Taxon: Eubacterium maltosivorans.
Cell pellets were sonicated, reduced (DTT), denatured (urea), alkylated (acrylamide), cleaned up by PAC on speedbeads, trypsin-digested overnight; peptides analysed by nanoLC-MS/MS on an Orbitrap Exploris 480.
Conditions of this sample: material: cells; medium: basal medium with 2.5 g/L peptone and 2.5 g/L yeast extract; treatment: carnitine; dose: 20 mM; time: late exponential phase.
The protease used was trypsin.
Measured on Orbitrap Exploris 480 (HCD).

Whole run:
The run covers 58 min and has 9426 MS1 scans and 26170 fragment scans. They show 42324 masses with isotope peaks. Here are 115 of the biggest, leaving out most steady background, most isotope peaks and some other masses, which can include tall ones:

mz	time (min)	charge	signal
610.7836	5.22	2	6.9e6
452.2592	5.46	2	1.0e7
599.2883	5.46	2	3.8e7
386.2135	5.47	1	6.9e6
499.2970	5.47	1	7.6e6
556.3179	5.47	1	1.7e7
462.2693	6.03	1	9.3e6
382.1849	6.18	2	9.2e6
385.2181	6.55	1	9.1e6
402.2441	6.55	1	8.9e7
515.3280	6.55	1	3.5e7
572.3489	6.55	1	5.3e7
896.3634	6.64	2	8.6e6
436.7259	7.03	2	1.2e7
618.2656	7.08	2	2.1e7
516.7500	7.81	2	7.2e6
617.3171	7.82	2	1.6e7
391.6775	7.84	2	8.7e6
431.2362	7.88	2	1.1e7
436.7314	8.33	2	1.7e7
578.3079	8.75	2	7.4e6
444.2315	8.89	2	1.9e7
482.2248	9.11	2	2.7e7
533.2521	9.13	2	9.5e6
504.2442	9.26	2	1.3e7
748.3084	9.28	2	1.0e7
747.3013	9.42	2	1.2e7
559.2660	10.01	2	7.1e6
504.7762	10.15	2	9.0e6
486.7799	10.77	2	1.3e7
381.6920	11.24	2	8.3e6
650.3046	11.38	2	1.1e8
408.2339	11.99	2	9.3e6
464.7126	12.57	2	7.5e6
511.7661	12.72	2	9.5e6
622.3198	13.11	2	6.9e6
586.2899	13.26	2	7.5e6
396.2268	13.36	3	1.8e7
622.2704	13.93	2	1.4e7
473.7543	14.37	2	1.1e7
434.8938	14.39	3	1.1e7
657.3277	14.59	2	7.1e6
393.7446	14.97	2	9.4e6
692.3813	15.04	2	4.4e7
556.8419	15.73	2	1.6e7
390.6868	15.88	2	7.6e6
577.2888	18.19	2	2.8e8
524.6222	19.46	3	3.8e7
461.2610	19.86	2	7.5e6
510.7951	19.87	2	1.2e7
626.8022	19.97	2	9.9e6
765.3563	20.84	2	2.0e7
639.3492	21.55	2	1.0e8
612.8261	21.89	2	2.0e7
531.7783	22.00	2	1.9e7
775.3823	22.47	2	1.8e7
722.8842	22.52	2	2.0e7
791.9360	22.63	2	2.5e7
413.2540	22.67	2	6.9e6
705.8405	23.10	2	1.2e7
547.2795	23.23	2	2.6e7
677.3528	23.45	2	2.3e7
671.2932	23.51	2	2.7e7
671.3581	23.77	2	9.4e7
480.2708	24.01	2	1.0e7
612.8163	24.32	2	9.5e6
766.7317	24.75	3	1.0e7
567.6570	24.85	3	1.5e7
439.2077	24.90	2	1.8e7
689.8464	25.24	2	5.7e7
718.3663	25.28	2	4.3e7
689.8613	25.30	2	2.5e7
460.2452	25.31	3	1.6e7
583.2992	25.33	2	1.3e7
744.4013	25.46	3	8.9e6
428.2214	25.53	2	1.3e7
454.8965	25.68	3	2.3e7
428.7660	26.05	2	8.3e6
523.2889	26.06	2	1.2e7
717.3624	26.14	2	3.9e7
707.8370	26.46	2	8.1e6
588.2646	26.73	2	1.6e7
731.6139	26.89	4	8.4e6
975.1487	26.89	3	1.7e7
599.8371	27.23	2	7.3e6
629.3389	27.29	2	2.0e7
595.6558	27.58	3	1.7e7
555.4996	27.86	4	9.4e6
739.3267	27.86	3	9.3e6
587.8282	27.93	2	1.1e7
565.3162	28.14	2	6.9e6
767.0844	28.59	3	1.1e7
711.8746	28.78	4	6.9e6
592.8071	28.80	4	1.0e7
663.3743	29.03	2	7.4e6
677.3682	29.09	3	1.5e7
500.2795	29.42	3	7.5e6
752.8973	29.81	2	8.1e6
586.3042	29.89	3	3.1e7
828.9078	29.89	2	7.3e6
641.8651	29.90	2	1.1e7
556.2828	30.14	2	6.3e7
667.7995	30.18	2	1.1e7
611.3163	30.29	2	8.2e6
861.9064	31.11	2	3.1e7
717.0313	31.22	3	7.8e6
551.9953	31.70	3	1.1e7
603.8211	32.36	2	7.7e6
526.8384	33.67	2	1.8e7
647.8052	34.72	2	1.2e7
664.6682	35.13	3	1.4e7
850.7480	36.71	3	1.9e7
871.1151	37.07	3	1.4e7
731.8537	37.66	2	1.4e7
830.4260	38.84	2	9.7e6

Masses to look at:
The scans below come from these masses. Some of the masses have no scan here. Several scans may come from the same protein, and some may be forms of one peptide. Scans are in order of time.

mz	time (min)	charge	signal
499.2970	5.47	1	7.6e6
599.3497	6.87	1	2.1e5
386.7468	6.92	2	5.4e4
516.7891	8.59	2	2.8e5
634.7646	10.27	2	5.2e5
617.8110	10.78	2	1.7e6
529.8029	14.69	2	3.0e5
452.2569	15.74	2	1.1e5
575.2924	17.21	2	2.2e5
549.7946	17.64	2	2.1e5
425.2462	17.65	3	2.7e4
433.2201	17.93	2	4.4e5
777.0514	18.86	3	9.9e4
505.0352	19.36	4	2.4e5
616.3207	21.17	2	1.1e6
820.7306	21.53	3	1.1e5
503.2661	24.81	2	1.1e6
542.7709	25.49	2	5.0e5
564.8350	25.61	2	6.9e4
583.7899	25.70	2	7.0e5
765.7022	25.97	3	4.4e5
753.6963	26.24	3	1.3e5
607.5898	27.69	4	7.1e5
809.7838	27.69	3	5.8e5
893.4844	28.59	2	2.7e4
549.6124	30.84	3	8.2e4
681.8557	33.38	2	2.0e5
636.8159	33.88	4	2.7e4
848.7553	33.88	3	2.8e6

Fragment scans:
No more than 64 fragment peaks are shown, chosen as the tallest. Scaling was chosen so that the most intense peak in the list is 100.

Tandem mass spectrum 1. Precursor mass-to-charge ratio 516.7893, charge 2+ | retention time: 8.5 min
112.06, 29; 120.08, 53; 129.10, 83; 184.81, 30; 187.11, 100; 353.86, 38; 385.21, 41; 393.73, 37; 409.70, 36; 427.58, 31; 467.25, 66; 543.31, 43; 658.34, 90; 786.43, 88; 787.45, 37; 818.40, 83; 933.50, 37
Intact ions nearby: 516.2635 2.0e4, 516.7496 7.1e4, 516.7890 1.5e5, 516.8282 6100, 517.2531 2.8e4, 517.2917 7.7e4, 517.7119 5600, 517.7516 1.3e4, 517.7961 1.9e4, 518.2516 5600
Proposed peptide: VFKDAPVEK
Reliability: 0.99
Ion assignments: {"120.08": "Imm-F", "129.10": "y1-H2O", "385.21": "y7-NH3++", "393.73": "y7++", "467.25": "y8++", "543.31": "y5", "658.34": "y6", "786.43": "y7", "933.50": "y8"}

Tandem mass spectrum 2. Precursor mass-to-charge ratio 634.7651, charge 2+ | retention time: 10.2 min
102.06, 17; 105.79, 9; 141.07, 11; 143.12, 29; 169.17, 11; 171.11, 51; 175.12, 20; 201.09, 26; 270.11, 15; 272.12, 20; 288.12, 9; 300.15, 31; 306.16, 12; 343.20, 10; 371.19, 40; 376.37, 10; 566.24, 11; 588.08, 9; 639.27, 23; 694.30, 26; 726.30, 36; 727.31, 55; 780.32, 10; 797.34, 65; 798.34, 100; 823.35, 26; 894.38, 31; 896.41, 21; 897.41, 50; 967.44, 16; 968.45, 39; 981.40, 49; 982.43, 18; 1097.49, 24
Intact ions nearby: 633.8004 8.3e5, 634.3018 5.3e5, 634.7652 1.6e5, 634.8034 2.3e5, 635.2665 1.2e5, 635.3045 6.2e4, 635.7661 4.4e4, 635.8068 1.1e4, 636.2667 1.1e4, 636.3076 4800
Proposed peptide: GTESAEQMEMR
Reliability: 0.99
Ion assignments: {"102.06": "Imm-E", "141.07": "b2-H2O", "175.12": "y1", "270.11": "b3-H2O", "288.12": "b3", "306.16": "y2", "566.24": "y4", "694.30": "y5", "823.35": "y6", "894.38": "y7"}
Further peaks fit a co-eluting peptide: VAEAVASGEYDR, charge 2, m/z 633.80; its peaks: b2 171.11, b3 300.15, b4 371.19, y6 726.30, y7 797.34, y8 896.41, y9 967.44

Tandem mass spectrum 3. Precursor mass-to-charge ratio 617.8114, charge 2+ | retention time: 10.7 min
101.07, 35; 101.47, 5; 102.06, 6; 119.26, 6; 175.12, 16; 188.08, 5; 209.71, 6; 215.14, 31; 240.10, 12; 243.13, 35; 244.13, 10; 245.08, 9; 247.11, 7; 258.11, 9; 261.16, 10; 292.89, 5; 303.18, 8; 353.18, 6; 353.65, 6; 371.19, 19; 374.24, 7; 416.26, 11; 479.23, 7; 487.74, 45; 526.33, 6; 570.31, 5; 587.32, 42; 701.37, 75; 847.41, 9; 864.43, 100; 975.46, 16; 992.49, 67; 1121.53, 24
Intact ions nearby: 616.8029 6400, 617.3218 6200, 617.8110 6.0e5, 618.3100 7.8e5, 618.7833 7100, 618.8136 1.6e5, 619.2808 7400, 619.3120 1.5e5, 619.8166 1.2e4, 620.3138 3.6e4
Proposed peptide: IEQYNGNLQR
Reliability: 0.99
Ion assignments: {"101.07": "Imm-Q", "102.06": "Imm-E", "175.12": "y1", "215.14": "a2", "240.10": "internal EQ-H2O", "243.13": "b2", "258.11": "internal EQ", "303.18": "y2", "353.18": "b3-H2O", "371.19": "b3", "416.26": "y3", "587.32": "y5", "701.37": "y6", "847.41": "y7-NH3", "864.43": "y7", "975.46": "y8-NH3", "992.49": "y8", "1121.53": "y9"}

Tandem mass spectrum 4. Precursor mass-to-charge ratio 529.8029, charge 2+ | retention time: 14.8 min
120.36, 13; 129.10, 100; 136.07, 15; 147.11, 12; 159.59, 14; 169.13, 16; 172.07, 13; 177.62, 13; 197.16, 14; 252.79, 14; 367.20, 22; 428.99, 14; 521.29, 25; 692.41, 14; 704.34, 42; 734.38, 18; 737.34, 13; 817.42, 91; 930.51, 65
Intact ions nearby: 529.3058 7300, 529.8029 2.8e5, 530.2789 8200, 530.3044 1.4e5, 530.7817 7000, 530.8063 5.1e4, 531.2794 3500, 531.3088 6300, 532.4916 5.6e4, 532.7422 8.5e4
Proposed peptide: KLIEAHYGK
Reliability: 0.99
Ion assignments: {"129.10": "y1-H2O", "136.07": "Imm-Y", "147.11": "y1", "367.20": "y3", "521.29": "precursor-NH3++", "692.41": "b6", "704.34": "y6", "817.42": "y7"}

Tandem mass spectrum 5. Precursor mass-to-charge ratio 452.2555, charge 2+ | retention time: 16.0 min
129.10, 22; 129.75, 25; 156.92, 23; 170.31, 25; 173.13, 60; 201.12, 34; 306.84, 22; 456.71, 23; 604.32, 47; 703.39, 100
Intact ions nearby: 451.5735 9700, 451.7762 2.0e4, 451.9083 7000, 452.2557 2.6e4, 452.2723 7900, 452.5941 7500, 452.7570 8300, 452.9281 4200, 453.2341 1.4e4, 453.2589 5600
Proposed peptide: no reliable match

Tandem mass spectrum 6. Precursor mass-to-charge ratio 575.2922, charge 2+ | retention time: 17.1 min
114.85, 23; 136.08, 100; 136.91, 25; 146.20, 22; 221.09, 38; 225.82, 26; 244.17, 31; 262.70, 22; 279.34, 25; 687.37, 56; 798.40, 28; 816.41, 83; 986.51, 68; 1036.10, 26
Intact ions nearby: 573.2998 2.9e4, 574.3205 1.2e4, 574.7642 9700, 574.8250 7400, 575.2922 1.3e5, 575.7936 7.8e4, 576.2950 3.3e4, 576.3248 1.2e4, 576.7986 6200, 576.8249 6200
Proposed peptide: YGIEEVTNPK
Reliability: 0.99
Ion assignments: {"136.08": "Imm-Y", "221.09": "b2", "244.17": "y2", "687.37": "y6", "798.40": "y7-H2O", "816.41": "y7", "986.51": "y9"}

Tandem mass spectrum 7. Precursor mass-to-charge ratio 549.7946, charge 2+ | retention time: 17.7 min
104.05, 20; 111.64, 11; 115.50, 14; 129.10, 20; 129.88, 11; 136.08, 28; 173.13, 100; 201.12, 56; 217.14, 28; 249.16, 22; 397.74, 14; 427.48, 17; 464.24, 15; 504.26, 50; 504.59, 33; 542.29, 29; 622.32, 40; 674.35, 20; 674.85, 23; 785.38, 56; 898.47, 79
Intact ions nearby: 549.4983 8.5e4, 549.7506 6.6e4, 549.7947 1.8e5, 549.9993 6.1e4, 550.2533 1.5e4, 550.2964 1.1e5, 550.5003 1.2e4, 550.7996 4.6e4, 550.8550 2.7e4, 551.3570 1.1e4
Proposed peptide: TVLYGTGPYK
Reliability: 0.90
Ion assignments: {"129.10": "y1-H2O", "136.08": "Imm-Y", "173.13": "a2", "201.12": "b2", "464.24": "y4", "622.32": "y6", "674.35": "b7-H2O", "785.38": "y7", "898.47": "y8"}

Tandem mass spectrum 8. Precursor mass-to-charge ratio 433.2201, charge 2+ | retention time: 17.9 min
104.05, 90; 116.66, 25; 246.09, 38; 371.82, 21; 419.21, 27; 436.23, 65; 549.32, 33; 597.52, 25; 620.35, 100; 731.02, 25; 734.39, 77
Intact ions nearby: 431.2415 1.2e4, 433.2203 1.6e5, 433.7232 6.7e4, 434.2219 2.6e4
Proposed peptide: MNAIFNR
Reliability: 0.99
Ion assignments: {"104.05": "Imm-M", "246.09": "b2", "419.21": "y3-NH3", "436.23": "y3", "549.32": "y4", "620.35": "y5", "734.39": "y6"}

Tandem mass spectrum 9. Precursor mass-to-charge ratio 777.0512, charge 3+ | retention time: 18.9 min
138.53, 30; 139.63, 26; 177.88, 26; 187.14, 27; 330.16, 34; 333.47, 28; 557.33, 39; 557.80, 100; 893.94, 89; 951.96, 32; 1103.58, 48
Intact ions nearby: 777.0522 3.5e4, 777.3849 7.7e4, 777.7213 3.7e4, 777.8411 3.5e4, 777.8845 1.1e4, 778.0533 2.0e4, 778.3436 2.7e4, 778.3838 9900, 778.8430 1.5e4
Proposed peptide: SELVNPGTDNQAPGTYKEVGPR
Reliability: 0.60
Ion assignments: {"330.16": "b3", "893.94": "y17++", "1103.58": "y10"}

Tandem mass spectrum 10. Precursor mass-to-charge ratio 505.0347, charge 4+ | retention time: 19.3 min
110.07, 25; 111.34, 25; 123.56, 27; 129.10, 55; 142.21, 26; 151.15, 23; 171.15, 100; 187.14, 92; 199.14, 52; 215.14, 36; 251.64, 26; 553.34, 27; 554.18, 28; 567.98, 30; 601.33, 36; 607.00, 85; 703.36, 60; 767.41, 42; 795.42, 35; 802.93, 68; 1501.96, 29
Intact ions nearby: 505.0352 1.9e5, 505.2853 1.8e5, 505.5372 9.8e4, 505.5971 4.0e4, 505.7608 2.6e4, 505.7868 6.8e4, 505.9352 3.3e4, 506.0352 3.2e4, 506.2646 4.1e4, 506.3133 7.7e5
Proposed peptide: VVTIAKGDRLPPTQEAGHK
Reliability: 0.60
Ion assignments: {"110.07": "Imm-H", "129.10": "y1-H2O", "171.15": "a2", "187.14": "internal TI-CO", "199.14": "b2", "215.14": "internal TI", "607.00": "y17+++", "703.36": "y13++", "767.41": "y14++", "802.93": "y15++"}

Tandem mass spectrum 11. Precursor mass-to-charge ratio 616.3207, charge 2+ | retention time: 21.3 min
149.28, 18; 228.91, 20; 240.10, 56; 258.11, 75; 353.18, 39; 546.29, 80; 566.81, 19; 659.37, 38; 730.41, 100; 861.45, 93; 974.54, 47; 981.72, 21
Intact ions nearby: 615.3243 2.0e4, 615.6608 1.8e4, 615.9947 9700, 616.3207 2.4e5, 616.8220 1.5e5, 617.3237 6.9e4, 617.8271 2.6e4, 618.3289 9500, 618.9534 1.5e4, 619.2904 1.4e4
Proposed peptide: EQIMAIGENVK
Reliability: 0.99
Ion assignments: {"240.10": "b2-H2O", "258.11": "b2", "353.18": "b3-H2O", "546.29": "y5", "659.37": "y6", "730.41": "y7", "861.45": "y8", "974.54": "y9"}

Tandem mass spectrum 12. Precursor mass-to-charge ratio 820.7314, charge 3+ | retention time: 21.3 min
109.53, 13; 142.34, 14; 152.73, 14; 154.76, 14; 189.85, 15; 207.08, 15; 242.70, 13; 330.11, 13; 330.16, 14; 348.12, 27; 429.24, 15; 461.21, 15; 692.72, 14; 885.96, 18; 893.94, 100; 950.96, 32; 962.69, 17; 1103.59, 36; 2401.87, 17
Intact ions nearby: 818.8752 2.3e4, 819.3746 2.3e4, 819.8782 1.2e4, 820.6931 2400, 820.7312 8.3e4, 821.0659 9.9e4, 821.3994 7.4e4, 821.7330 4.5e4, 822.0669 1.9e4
Proposed peptide: MSELVNPGTDNQAPGTYKEVGPR
Reliability: 0.60
Ion assignments: {"330.11": "b3-H2O", "330.16": "internal SEL", "348.12": "b3", "461.21": "b4", "893.94": "y17++", "950.96": "y18++", "1103.59": "y10"}

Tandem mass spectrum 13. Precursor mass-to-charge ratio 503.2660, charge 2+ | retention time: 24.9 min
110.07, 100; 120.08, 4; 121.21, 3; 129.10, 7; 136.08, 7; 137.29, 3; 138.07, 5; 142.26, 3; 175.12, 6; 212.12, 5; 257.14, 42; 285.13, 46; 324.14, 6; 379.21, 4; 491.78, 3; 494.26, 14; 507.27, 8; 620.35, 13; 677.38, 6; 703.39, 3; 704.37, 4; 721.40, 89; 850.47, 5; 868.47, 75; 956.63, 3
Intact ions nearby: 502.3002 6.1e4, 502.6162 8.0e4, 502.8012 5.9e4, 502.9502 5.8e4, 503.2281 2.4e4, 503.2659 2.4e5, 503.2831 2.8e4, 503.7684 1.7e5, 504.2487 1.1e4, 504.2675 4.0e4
Proposed peptide: HFTIQGFR
Reliability: 0.99
Ion assignments: {"110.07": "Imm-H", "120.08": "Imm-F", "175.12": "y1", "257.14": "a2", "285.13": "b2", "379.21": "y3", "494.26": "precursor-H2O++", "507.27": "y4", "620.35": "y5", "703.39": "y6-H2O", "704.37": "y6-NH3", "721.40": "y6", "868.47": "y7"}

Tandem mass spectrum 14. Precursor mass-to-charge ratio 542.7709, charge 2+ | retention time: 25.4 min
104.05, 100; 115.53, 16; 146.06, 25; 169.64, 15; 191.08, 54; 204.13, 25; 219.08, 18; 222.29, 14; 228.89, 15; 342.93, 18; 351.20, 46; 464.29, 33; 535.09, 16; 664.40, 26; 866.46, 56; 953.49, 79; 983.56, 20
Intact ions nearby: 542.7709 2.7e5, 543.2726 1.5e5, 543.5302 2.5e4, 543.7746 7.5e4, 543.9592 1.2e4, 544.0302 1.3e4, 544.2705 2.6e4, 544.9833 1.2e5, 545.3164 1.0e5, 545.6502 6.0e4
Proposed peptide: MSSDSILFGK
Reliability: 0.99
Ion assignments: {"104.05": "Imm-M", "191.08": "a2", "204.13": "y2", "219.08": "b2", "351.20": "y3", "464.29": "y4", "664.40": "y6", "866.46": "y8", "953.49": "y9"}

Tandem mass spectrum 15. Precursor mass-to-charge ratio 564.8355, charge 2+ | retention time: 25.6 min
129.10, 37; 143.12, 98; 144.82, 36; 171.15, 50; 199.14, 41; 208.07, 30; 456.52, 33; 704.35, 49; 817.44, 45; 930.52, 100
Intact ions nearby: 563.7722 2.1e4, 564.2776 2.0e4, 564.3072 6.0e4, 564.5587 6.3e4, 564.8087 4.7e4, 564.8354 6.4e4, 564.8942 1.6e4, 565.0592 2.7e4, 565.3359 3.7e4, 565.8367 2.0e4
Proposed peptide: VVIIDDSIVR
Reliability: 0.90
Ion assignments: {"171.15": "a2", "199.14": "b2", "704.35": "y6", "817.44": "y7", "930.52": "y8"}

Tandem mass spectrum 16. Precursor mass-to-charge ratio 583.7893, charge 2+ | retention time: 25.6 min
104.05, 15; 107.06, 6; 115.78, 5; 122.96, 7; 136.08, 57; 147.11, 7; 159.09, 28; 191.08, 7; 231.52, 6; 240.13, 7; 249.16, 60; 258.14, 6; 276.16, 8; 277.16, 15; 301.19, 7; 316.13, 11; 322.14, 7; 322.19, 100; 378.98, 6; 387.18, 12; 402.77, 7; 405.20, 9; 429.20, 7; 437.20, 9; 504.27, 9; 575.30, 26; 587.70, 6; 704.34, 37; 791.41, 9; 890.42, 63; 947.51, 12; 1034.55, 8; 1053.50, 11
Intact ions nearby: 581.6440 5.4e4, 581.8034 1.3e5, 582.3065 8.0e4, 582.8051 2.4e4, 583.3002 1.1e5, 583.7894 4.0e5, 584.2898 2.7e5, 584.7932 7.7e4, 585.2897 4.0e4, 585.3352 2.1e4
Proposed peptide: LYWEAVEEK
Reliability: 0.99
Ion assignments: {"136.08": "Imm-Y", "147.11": "y1", "159.09": "Imm-W", "249.16": "a2", "258.14": "y2-H2O", "276.16": "y2", "277.16": "b2", "316.13": "internal WE", "405.20": "y3", "429.20": "internal EAVE", "437.20": "y7-NH3++", "504.27": "y4", "575.30": "y5", "704.34": "y6", "890.42": "y7", "1053.50": "y8"}

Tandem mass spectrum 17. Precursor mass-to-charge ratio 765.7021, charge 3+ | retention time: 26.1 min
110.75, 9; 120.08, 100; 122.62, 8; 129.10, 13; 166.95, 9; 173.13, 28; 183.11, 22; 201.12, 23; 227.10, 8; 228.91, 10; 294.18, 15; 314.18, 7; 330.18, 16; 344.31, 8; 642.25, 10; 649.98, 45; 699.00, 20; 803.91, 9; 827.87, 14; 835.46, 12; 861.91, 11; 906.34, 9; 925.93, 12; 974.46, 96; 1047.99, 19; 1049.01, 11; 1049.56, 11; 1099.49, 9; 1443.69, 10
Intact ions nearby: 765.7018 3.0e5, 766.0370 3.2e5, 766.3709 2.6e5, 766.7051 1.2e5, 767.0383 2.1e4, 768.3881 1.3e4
Proposed peptide: VTFPEDYHQEDVAGKDAVFK
Reliability: 0.90
Ion assignments: {"120.08": "Imm-F", "129.10": "y1-H2O", "173.13": "a2", "183.11": "b2-H2O", "201.12": "b2", "227.10": "internal PE", "294.18": "y2", "330.18": "b3-H2O", "642.25": "internal PEDYH", "699.00": "y18+++", "803.91": "y14++", "835.46": "y8", "925.93": "y16++", "974.46": "y17++", "1047.99": "y18++", "1049.56": "y10", "1099.49": "b9-H2O"}

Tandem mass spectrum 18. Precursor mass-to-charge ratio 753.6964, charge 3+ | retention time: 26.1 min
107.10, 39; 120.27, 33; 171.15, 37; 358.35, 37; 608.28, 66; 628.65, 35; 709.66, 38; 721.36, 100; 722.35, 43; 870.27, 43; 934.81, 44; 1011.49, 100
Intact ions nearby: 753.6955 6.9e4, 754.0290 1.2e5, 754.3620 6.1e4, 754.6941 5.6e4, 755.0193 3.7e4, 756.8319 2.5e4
Proposed peptide: HNGEVAIAGDGQVTMGETTIMK
Reliability: 0.60
Ion assignments: {"608.28": "b6", "721.36": "b7", "1011.49": "y9"}

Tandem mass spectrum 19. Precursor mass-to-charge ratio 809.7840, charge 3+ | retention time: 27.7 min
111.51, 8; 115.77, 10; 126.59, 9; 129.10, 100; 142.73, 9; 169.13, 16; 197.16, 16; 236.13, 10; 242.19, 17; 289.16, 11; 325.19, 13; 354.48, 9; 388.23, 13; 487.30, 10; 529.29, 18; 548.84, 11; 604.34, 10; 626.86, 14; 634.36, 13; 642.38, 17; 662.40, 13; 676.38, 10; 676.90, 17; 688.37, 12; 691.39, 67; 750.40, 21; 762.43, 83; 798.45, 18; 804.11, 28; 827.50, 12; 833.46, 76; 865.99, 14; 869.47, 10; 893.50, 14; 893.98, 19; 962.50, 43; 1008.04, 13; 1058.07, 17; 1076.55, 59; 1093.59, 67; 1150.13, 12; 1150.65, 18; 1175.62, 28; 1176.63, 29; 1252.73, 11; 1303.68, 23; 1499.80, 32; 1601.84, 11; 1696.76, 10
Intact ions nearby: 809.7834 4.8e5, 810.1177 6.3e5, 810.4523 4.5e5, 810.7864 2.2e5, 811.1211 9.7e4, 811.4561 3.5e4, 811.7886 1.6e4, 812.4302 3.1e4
Proposed peptide: KIATDIGKTPVQVNEAAGFVVNR
Reliability: 0.99
Ion assignments: {"242.19": "b2", "289.16": "y2", "325.19": "internal PVQ", "388.23": "y3", "487.30": "y4", "529.29": "b5", "626.86": "b12++", "634.36": "y5", "642.38": "b6", "691.39": "y6", "750.40": "y14++", "762.43": "y7", "804.11": "precursor-NH3+++", "827.50": "b8", "833.46": "y8", "962.50": "y9", "1058.07": "y20++", "1076.55": "y10", "1093.59": "y21++", "1150.13": "y22++", "1175.62": "y11", "1176.63": "y11 13C", "1252.73": "b12", "1303.68": "y12", "1499.80": "y14"}

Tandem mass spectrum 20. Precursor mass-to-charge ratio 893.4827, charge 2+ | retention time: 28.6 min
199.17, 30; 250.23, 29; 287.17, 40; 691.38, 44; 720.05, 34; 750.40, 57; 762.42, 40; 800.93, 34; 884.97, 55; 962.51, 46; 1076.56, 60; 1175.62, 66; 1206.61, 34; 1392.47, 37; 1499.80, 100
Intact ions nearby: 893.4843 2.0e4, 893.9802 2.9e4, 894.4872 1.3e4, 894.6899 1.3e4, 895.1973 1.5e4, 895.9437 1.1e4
Compared with scan 19, this peptide measures about 641.38 Da lighter. Shared peaks include scan 19's y7, y9, y10, y11, y14 and y14++.
Proposed peptide: GKTPVQVNEAAGFVVNR
Reliability: 0.90
Ion assignments: {"287.17": "b3", "750.40": "y14++", "762.42": "y7", "800.93": "y15++", "884.97": "precursor-NH3++", "962.51": "y9", "1076.56": "y10", "1175.62": "y11", "1499.80": "y14"}

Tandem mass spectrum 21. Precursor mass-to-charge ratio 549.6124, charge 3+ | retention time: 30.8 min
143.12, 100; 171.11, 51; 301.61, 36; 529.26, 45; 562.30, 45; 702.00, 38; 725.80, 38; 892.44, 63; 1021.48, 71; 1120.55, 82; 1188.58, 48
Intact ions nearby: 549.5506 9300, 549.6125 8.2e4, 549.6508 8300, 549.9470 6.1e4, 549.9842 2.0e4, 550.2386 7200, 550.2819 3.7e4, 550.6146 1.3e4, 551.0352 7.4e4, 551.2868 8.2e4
Proposed peptide: VAAEGVVESYIHMGGK
Reliability: 0.90
Ion assignments: {"143.12": "a2", "171.11": "b2", "529.26": "y5", "892.44": "y8", "1021.48": "y9", "1120.55": "y10"}

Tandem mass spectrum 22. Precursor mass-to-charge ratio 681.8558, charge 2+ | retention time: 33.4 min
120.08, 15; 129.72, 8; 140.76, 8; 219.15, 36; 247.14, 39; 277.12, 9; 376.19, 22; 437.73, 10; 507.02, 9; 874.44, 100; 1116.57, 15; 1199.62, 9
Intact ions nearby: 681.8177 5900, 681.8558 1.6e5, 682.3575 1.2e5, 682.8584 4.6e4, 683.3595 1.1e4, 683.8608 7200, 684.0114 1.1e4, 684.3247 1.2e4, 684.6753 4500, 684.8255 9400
Proposed peptide: VFELPDNIRPY
Reliability: 0.80
Ion assignments: {"120.08": "Imm-F", "219.15": "a2", "247.14": "b2", "277.12": "internal FE", "376.19": "b3", "437.73": "y7++", "874.44": "y7", "1116.57": "y9"}

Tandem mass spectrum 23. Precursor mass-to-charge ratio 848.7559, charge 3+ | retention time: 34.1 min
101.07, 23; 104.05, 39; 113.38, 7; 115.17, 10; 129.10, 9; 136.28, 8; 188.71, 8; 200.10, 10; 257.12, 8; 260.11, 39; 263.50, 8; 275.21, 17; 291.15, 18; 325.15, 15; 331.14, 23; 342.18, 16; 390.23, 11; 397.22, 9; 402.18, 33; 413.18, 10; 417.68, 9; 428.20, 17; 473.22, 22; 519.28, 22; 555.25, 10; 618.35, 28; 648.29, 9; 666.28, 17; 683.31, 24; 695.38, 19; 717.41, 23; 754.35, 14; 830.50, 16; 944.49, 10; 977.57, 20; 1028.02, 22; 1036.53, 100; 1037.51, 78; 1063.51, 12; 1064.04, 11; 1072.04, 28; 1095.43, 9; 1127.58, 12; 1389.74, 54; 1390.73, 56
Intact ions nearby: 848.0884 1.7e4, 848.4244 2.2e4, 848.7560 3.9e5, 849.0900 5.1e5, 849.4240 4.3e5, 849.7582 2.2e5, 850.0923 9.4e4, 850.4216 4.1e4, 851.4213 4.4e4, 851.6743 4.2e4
Proposed peptide: AAMQAPSAGNQQPWEFIVVEDKK
Reliability: 0.99
Ion assignments: {"101.07": "Imm-Q", "104.05": "Imm-M", "129.10": "y1-H2O", "200.10": "internal QA", "260.11": "internal MQ", "275.21": "y2", "331.14": "internal AMQ", "390.23": "y3", "402.18": "b4", "413.18": "internal PWE", "428.20": "internal MQAP", "473.22": "b5", "519.28": "y4", "618.35": "y5", "695.38": "y11++", "717.41": "y6", "830.50": "y7", "944.49": "y16++", "977.57": "y8", "1028.02": "y18-NH3++", "1036.53": "y18++", "1072.04": "y19++", "1127.58": "y20-NH3++", "1389.74": "y11", "1390.73": "y11 13C"}

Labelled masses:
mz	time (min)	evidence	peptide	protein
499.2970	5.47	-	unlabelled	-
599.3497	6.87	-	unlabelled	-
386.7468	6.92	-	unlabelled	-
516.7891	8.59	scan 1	VFKDAPVEK	Nitroreductase family protein (A0A4P9C4L3)
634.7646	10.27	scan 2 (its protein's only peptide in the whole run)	GTESAEQMEMR	gmk (rests on one peptide)
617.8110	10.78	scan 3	IEQYNGNLQR	hslV
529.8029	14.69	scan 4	KLIEAHYGK	tig
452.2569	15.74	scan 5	unlabelled	-
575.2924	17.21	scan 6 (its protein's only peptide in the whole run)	YGIEEVTNPK	DUF1667 domain-containing protein (A0A4V1GLW9) (rests on one peptide)
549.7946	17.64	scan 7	TVLYGTGPYK	ABC transporter substrate-binding protein (A0A4P9C9G0)
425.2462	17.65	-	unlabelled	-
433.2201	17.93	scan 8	MNAIFNR	Nitroreductase family protein (A0A4P9C4L3)
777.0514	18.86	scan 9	SELVNPGTDNQAPGTYKEVGPR (uncertain)	YjzC family protein (A0A4P9CD36), if the peptide is right
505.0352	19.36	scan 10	VVTIAKGDRLPPTQEAGHK (uncertain)	YjzC family protein (A0A4P9CD36), if the peptide is right
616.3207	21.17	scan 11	EQIMAIGENVK	tsf
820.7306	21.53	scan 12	MSELVNPGTDNQAPGTYKEVGPR (uncertain)	YjzC family protein (A0A4P9CD36), if the peptide is right
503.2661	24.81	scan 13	HFTIQGFR	tig
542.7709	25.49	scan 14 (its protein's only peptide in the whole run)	MSSDSILFGK	XRE family transcriptional regulator (A0A4P9CB94) (rests on one peptide)
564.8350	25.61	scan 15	VVIIDDSIVR	purF
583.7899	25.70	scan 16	LYWEAVEEK	Pyridine nucleotide-disulfide oxidoreductase (A0A4P9C7M9)
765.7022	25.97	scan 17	VTFPEDYHQEDVAGKDAVFK	tig
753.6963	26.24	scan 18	HNGEVAIAGDGQVTMGETTIMK (uncertain)	hslV, if the peptide is right
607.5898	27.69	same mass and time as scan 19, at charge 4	KIATDIGKTPVQVNEAAGFVVNR	3-hydroxybutyryl-CoA dehydrogenase (A0A4P9CAI7)
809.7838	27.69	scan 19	KIATDIGKTPVQVNEAAGFVVNR	3-hydroxybutyryl-CoA dehydrogenase (A0A4P9CAI7)
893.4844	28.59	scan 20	GKTPVQVNEAAGFVVNR	3-hydroxybutyryl-CoA dehydrogenase (A0A4P9CAI7)
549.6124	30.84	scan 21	VAAEGVVESYIHMGGK	tsf
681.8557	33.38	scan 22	VFELPDNIRPY (uncertain)	Nitroreductase family protein (A0A4P9C4L3), if the peptide is right
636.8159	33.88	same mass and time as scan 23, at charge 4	AAMQAPSAGNQQPWEFIVVEDKK	Nitroreductase family protein (A0A4P9C4L3)
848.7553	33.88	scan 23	AAMQAPSAGNQQPWEFIVVEDKK	Nitroreductase family protein (A0A4P9C4L3)

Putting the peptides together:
- Scans 1, 8 and 23: 3 peptides of Nitroreductase family protein (CPZ25_002615, A0A4P9C4L3). These scans cover residues 1-7, 12-20 and 29-51 of its 169 residues. Scan 22 may belong here too.
- Scans 4, 13 and 17: 3 peptides of Trigger factor (tig, A0A4P9CCH0). These scans cover residues 38-45, 52-60 and 217-236 of its 428 residues.
- Scans 11 and 21: 2 peptides of Elongation factor Ts (tsf, A0A2A5TA19). These scans cover residues 53-68 and 174-184 of its 213 residues.
- Scans 19 and 20: 2 peptides of 3-hydroxybutyryl-CoA dehydrogenase (CPZ25_015205, A0A4P9CAI7). These scans cover residues 164-186 of its 279 residues.